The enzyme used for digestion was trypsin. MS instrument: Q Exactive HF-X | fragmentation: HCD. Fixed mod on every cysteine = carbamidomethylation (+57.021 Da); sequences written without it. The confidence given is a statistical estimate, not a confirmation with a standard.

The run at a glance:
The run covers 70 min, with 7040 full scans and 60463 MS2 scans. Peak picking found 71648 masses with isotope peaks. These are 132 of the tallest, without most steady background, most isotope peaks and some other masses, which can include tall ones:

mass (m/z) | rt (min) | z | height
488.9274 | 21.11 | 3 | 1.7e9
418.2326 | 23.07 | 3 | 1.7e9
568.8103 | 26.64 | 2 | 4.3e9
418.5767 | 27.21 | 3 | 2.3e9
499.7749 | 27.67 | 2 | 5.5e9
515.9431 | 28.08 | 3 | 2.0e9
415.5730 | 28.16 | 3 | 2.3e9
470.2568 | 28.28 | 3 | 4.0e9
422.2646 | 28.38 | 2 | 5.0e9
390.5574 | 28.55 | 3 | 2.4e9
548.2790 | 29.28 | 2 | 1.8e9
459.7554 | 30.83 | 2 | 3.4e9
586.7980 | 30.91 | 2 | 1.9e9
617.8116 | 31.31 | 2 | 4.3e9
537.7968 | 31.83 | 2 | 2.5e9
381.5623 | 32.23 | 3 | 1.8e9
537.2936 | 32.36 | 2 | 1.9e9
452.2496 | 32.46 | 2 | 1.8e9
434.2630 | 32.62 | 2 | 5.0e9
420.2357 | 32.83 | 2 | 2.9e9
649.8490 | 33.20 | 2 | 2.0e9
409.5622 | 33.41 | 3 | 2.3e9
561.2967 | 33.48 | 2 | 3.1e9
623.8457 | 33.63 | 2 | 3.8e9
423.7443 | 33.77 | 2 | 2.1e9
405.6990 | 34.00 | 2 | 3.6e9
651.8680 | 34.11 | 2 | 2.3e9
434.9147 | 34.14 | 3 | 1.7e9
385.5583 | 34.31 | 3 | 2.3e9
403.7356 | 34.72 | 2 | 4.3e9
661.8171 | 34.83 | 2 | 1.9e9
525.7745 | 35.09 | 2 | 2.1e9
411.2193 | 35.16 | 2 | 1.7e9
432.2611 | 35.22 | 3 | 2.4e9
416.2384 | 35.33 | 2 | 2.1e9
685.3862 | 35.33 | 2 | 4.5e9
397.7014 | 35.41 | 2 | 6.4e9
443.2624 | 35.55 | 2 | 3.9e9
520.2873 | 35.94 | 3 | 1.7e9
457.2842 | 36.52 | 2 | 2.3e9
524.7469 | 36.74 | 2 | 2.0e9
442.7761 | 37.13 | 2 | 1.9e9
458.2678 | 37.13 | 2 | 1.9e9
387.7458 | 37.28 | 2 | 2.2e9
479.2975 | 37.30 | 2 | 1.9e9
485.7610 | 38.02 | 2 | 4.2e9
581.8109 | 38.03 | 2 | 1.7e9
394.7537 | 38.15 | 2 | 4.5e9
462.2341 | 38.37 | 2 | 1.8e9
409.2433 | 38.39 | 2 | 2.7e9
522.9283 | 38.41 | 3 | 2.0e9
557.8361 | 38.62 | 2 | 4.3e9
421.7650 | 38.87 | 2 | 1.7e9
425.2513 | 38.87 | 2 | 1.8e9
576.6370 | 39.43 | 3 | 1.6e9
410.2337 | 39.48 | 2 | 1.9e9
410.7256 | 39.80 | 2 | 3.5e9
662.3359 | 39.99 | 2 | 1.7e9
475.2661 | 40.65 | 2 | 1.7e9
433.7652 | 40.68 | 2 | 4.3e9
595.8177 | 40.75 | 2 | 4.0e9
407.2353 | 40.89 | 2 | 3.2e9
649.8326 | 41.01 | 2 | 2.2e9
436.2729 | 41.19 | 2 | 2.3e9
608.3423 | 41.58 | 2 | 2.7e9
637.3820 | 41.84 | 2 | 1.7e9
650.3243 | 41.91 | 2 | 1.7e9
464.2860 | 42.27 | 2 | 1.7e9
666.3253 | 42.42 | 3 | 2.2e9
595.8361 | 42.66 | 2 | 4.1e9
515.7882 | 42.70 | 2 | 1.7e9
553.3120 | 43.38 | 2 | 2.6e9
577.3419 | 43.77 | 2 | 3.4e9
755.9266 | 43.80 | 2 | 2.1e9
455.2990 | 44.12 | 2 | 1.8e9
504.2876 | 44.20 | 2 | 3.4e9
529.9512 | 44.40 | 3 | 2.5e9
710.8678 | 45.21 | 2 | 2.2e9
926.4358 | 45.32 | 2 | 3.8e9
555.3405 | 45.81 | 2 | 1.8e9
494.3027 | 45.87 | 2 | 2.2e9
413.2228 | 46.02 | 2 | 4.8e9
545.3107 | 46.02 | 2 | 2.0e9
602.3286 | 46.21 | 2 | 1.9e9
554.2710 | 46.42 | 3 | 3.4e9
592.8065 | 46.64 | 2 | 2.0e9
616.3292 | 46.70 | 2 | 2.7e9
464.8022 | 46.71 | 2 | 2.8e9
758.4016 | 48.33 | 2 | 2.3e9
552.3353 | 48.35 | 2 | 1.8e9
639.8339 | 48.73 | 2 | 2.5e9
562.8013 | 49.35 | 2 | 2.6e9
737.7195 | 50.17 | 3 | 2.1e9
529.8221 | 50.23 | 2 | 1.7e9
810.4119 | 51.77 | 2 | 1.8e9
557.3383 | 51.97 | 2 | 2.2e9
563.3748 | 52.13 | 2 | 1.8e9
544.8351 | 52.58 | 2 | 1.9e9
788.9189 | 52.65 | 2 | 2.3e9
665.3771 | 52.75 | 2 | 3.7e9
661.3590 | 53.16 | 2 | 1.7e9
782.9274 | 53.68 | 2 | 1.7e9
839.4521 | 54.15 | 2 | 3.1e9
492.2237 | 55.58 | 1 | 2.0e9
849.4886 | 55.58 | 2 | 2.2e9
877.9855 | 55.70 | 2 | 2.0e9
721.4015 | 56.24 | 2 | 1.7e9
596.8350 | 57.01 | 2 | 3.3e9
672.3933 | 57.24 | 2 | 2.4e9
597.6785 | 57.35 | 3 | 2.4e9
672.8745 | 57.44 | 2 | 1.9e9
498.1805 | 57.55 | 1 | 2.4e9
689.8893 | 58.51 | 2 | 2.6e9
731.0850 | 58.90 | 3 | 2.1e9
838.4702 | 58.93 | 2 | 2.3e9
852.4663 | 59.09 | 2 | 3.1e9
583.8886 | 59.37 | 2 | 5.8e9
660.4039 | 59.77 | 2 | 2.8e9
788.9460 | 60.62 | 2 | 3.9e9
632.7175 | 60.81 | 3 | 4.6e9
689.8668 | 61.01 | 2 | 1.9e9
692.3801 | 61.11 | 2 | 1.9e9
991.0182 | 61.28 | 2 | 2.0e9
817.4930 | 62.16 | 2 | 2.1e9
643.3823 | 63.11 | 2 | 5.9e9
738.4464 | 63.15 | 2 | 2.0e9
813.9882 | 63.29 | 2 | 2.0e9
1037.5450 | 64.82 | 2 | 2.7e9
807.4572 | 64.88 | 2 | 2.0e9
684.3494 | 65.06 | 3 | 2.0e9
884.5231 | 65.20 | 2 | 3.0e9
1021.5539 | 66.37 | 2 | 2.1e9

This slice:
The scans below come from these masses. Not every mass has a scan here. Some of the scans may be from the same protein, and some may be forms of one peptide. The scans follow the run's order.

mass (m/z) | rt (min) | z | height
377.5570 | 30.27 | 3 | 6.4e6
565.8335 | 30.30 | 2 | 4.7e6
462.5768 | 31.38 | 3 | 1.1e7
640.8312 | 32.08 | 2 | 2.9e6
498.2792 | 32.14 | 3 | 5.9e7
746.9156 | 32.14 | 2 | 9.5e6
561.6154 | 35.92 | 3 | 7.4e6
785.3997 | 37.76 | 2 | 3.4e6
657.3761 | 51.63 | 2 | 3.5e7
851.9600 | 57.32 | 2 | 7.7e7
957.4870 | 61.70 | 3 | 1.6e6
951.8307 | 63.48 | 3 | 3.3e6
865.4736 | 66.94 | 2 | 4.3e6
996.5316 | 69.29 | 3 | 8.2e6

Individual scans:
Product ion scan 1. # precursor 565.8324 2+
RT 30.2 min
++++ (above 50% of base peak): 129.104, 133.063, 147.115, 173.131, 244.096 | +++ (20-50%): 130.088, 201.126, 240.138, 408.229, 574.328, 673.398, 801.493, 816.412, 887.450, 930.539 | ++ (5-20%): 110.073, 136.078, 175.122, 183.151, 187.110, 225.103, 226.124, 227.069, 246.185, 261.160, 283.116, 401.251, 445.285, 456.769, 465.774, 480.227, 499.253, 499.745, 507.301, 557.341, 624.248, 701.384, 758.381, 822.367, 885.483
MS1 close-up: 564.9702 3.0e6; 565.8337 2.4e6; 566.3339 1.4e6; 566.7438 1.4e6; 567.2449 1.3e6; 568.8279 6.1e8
Best match: SLEKVEAGAVK
Probability: 99%
Protein: Septation ring formation regulator EzrA (CNY62_09255, A0A291KI27)
Fragment ions: [(129.104, "y1-H2O"), (130.088, "y1-NH3"), (147.115, "y1"), (173.131, "a2"), (201.126, "b2"), (246.185, "y2"), (401.251, "y8(2+)"), (445.285, "y5"), (456.769, "y9-H2O(2+)"), (465.774, "y9(2+)"), (557.341, "b5"), (574.328, "y6"), (673.398, "y7"), (801.493, "y8"), (885.483, "b9"), (930.539, "y9")]

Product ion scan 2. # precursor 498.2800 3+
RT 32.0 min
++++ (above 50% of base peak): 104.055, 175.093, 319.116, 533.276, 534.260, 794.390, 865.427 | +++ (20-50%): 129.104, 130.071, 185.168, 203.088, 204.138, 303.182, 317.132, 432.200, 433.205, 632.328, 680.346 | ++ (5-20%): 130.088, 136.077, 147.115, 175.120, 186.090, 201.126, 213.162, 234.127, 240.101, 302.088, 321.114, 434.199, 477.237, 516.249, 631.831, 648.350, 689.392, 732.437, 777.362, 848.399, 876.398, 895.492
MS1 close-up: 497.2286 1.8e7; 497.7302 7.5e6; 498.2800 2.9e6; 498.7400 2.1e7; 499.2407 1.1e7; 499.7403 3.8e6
Best match: VLQQEYSEQLKK
Probability: 90%
Protein: Septation ring formation regulator EzrA (CNY62_09255, A0A291KI27)
Fragment ions: [(129.104, "y1-H2O"), (130.088, "y1-NH3"), (136.077, "Y immonium"), (147.115, "y1"), (185.168, "a2"), (213.162, "b2"), (631.831, "y10-H2O(2+)"), (632.328, "y10-NH3(2+)"), (732.437, "y6"), (895.492, "y7")]
Looks chimeric with: MANFTEQR, 2+, precursor 498.74. Ions: y1 175.120, b2 203.088, y2 303.182, b3 317.132, y4 533.276, y5 680.346, y6 794.390, y7 865.427

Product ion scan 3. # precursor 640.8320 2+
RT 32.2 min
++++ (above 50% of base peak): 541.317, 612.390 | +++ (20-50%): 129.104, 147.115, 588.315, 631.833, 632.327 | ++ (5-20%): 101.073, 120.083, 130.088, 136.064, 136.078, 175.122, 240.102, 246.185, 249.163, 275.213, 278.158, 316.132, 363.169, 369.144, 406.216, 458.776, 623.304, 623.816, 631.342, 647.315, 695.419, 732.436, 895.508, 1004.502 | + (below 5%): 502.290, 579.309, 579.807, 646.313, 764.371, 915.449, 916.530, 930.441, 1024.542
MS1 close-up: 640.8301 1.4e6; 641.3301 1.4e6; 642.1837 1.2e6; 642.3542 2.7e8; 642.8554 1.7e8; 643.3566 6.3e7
Best match: QQEYSEQLKK
Probability: 60%
Protein: Septation ring formation regulator EzrA (CNY62_09255, A0A291KI27), if the peptide is right
Fragment ions: [(101.073, "a1"), (130.088, "y1-NH3"), (136.078, "Y immonium"), (147.115, "y1"), (240.102, "b2-NH3"), (275.213, "y2"), (369.144, "b3-NH3"), (631.833, "p-H2O(2+)"), (732.436, "y6"), (1024.542, "y8")]

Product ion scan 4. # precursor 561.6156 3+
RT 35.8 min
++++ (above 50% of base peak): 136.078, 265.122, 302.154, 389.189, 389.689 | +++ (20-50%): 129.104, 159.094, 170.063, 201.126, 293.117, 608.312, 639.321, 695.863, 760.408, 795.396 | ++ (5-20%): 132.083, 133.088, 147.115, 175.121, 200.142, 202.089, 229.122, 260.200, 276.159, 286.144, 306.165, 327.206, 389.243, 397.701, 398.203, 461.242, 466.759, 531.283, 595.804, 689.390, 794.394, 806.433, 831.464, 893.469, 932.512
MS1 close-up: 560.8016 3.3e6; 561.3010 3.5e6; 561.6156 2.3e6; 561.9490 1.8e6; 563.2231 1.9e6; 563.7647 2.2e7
Best match: YELSEETAAKPASMR
Probability: 99%
Protein: Septation ring formation regulator EzrA (CNY62_09255, A0A291KI27)
Fragment ions: [(136.078, "Y immonium"), (175.121, "y1"), (265.122, "a2"), (293.117, "b2"), (306.165, "y2"), (466.759, "y9(2+)"), (531.283, "y10(2+)"), (595.804, "y11(2+)"), (639.321, "y12(2+)"), (689.390, "y6"), (695.863, "y13(2+)"), (831.464, "y8"), (932.512, "y9")]

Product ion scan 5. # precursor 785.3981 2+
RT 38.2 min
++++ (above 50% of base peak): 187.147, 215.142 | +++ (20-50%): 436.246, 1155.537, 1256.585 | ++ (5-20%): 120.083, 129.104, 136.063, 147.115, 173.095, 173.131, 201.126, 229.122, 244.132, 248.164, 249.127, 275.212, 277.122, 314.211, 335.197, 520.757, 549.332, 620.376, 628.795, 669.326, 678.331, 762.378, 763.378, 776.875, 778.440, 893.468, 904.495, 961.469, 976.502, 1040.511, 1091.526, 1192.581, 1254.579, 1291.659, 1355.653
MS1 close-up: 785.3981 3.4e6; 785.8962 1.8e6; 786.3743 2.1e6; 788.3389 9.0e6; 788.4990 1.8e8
Best match: TIVTDM(ox)DGTALTSTK
Probability: 99%
Protein: Cof-type HAD-IIB family hydrolase (BTBSAS_90003, A0A1D2LPH8)
Fragment ions: [(129.104, "y1-H2O"), (147.115, "y1"), (173.095, "int. TA"), (173.131, "int. VT-CO"), (187.147, "a2"), (201.126, "int. VT"), (215.142, "b2"), (248.164, "y2"), (314.211, "b3"), (335.197, "y3"), (436.246, "y4"), (520.757, "y10(2+)"), (549.332, "y5"), (620.376, "y6"), (628.795, "y12(2+)"), (669.326, "y13-H2O(2+)"), (678.331, "y13(2+)"), (778.440, "y8"), (893.468, "y9"), (976.502, "y10-CH4SO"), (1040.511, "y10"), (1155.537, "y11"), (1192.581, "y12-CH4SO"), (1256.585, "y12"), (1291.659, "y13-CH4SO"), (1355.653, "y13")]

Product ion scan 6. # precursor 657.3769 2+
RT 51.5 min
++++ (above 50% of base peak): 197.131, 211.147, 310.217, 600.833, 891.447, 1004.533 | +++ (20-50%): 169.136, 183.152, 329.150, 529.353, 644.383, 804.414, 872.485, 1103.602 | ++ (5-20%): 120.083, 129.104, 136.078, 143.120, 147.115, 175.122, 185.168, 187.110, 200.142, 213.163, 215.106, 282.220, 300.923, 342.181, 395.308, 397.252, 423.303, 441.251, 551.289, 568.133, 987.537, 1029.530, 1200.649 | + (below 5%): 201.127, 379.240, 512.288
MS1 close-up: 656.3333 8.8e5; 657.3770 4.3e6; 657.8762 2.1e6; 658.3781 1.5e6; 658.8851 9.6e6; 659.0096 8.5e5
Best match: LPVISCN(deam)GALIR
Probability: 99%
Protein: Cof-type HAD-IIB family hydrolase (BTBSAS_90003, A0A1D2LPH8)
Fragment ions: [(169.136, "int. PV-CO"), (175.122, "y1"), (183.152, "a2"), (185.168, "int. VI-CO"), (197.131, "int. PV"), (201.127, "int. IS"), (211.147, "b2"), (213.163, "int. VI"), (282.220, "a3"), (310.217, "b3"), (395.308, "a4"), (397.252, "int. PVIS"), (423.303, "b4"), (529.353, "y5"), (600.833, "y11(2+)"), (644.383, "y6"), (804.414, "y7"), (891.447, "y8"), (1004.533, "y9"), (1103.602, "y10"), (1200.649, "y11")]

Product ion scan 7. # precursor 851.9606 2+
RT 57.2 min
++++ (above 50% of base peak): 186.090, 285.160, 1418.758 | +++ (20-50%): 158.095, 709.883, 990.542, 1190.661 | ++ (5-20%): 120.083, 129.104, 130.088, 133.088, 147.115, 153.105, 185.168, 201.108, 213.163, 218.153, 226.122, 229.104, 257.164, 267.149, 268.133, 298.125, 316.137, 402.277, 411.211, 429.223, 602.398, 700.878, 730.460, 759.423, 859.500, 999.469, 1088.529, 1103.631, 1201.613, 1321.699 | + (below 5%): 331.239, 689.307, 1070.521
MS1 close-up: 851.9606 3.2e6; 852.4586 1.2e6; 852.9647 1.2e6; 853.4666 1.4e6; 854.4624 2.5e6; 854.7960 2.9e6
Best match: NAVPMSIMEQTVAIAK
Probability: 99%
Protein: Cof-type HAD-IIB family hydrolase (BTBSAS_90003, A0A1D2LPH8)
Fragment ions: [(129.104, "y1-H2O"), (130.088, "y1-NH3"), (147.115, "y1"), (158.095, "a2"), (186.090, "b2"), (201.108, "int. PM-CO"), (218.153, "y2"), (229.104, "int. PM"), (257.164, "a3"), (267.149, "b3-H2O"), (268.133, "b3-NH3"), (285.160, "b3"), (298.125, "int. PMS-H2O"), (316.137, "int. PMS"), (331.239, "y3"), (402.277, "y4"), (429.223, "int. PMSI"), (602.398, "y6"), (689.307, "int. PMSIME"), (700.878, "y13-H2O(2+)"), (709.883, "y13(2+)"), (730.460, "y7"), (759.423, "y14(2+)"), (859.500, "y8"), (990.542, "y9"), (1103.631, "y10"), (1190.661, "y11"), (1321.699, "y12"), (1418.758, "y13")]

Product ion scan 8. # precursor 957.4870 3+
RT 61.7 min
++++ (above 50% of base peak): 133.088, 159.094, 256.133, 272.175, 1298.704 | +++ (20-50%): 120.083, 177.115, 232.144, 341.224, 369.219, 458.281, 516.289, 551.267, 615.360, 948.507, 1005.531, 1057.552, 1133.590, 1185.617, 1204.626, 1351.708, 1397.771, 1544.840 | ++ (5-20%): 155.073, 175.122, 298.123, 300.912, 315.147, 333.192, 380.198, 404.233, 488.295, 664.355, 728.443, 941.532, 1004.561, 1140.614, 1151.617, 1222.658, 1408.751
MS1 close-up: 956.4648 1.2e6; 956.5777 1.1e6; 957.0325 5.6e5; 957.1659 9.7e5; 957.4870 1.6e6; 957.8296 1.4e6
Best match: ELHPITLEAFAEWQ(deam)AQGGNLIM(ox)ATGR
Probability: 60%
Next best: ELHPITLEAFAEWQAQGGNLIM(ox)ATGR picked at isotope +1 (30%)
Deamidation and a 13C precursor both add about 1 Da.
Protein: Cof-type HAD-IIB family hydrolase (BTBSAS_90003, A0A1D2LPH8)
Fragment ions, taking the likeliest candidate: [(120.083, "F immonium"), (159.094, "W immonium"), (175.122, "y1"), (232.144, "y2"), (333.192, "y3"), (341.224, "int. NLI"), (380.198, "b3"), (404.233, "y4"), (551.267, "y5"), (664.355, "y6"), (941.532, "y10-CH4SO"), (948.507, "y9"), (1004.561, "b9"), (1005.531, "y10"), (1133.590, "y11"), (1151.617, "b10"), (1204.626, "y12"), (1222.658, "b11"), (1351.708, "b12")]

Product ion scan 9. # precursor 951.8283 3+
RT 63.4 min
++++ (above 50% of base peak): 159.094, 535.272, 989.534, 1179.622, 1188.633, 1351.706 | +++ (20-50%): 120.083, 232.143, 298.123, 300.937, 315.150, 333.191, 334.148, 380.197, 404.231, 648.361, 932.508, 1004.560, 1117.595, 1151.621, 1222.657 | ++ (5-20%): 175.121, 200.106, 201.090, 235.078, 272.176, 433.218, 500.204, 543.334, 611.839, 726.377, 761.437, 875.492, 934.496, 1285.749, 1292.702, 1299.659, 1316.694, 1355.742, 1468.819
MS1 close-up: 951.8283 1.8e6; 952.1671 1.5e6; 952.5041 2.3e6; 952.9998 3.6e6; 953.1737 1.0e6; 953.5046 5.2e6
Best match: ELHPITLEAFAEWQAQGGNLIMATGR
Probability: 99%
Protein: Cof-type HAD-IIB family hydrolase (BTBSAS_90003, A0A1D2LPH8)
Fragment ions: [(120.083, "F immonium"), (159.094, "W immonium"), (175.121, "y1"), (200.106, "int. QA"), (201.090, "int. EA"), (232.143, "y2"), (315.150, "int. WQ"), (333.191, "y3"), (380.197, "b3"), (404.231, "y4"), (535.272, "y5"), (611.839, "b11(2+)"), (648.361, "y6"), (761.437, "y7"), (875.492, "y8"), (932.508, "y9"), (989.534, "y10"), (1004.560, "b9"), (1117.595, "y11"), (1151.621, "b10"), (1188.633, "y12"), (1222.657, "b11"), (1299.659, "y13-NH3"), (1316.694, "y13"), (1351.706, "b12")]

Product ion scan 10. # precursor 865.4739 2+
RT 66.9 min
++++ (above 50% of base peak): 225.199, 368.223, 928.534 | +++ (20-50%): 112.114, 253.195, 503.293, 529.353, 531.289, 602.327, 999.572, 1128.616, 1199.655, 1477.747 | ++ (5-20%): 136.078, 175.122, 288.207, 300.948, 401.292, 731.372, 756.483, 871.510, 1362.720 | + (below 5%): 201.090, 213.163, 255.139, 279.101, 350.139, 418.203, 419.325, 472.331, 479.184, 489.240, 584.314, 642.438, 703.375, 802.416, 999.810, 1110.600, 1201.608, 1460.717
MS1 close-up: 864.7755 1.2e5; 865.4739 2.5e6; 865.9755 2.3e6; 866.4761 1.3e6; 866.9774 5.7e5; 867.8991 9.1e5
Best match: unidentified

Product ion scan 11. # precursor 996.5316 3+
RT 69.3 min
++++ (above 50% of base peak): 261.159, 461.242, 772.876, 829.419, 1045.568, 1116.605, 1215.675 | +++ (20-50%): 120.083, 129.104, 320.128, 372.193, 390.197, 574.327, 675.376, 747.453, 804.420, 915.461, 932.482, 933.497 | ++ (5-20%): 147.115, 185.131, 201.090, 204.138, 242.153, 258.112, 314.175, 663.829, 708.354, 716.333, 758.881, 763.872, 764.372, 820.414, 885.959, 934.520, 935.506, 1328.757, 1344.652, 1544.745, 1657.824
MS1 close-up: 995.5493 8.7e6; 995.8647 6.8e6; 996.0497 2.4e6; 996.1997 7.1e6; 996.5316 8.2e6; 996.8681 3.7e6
Best match: IAFSEGTVDHSSIAELIVALQETIAENK picked at isotope +2
Probability: 99%
Protein: Septation ring formation regulator EzrA (CNY62_09255, A0A291KI27)
Fragment ions: [(120.083, "F immonium"), (129.104, "y1-H2O"), (147.115, "y1"), (185.131, "b2"), (201.090, "int. AE"), (242.153, "int. LQ"), (258.112, "int. QE"), (261.159, "y2"), (314.175, "int. IAE"), (372.193, "y3-H2O"), (461.242, "y4"), (574.327, "y5"), (663.829, "b13-H2O(2+)"), (675.376, "y6"), (708.354, "b14(2+)"), (763.872, "b15-H2O(2+)"), (764.372, "b15-H2O(2+)+i"), (772.876, "b15(2+)"), (804.420, "y7"), (820.414, "b16-H2O(2+)"), (829.419, "b16(2+)"), (885.959, "b17(2+)"), (915.461, "y8-NH3"), (932.482, "y8"), (1045.568, "y9"), (1116.605, "y10"), (1215.675, "y11"), (1328.757, "y12"), (1344.652, "b13"), (1544.745, "b15"), (1657.824, "b16")]

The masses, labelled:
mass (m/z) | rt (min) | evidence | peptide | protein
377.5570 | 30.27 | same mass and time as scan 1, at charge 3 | SLEKVEAGAVK | Septation ring formation regulator EzrA (A0A291KI27)
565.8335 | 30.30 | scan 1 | SLEKVEAGAVK | Septation ring formation regulator EzrA (A0A291KI27)
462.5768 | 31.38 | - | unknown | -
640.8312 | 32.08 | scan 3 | QQEYSEQLKK (uncertain) | Septation ring formation regulator EzrA (A0A291KI27), if the peptide is right
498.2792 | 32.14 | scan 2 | VLQQEYSEQLKK | Septation ring formation regulator EzrA (A0A291KI27)
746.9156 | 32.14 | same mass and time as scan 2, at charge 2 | VLQQEYSEQLKK | Septation ring formation regulator EzrA (A0A291KI27)
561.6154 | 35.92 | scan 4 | YELSEETAAKPASMR | Septation ring formation regulator EzrA (A0A291KI27)
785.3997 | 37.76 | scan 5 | TIVTDM(ox)DGTALTSTK | Cof-type HAD-IIB family hydrolase (A0A1D2LPH8)
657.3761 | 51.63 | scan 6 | LPVISCN(deam)GALIR | Cof-type HAD-IIB family hydrolase (A0A1D2LPH8)
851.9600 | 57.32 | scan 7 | NAVPMSIMEQTVAIAK | Cof-type HAD-IIB family hydrolase (A0A1D2LPH8)
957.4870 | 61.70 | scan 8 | ELHPITLEAFAEWQ(deam)AQGGNLIM(ox)ATGR (uncertain) | Cof-type HAD-IIB family hydrolase (A0A1D2LPH8)
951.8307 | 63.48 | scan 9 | ELHPITLEAFAEWQAQGGNLIMATGR | Cof-type HAD-IIB family hydrolase (A0A1D2LPH8)
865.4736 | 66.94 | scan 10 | unknown | -
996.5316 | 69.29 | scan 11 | IAFSEGTVDHSSIAELIVALQETIAENK picked at isotope +2 | Septation ring formation regulator EzrA (A0A291KI27)

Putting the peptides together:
- Scans 1, 2, 4 and 11: 4 peptides of Septation ring formation regulator EzrA (CNY62_09255, A0A291KI27). These scans cover residues 353-367, 382-421 and 559-569 of its 582 residues. Scan 3 may belong here too.
- Scans 5, 6, 7, 8 and 9: 4 peptides of Cof-type HAD-IIB family hydrolase (BTBSAS_90003, A0A1D2LPH8). These scans cover residues 8-48, 64-75 and 86-101 of its 277 residues.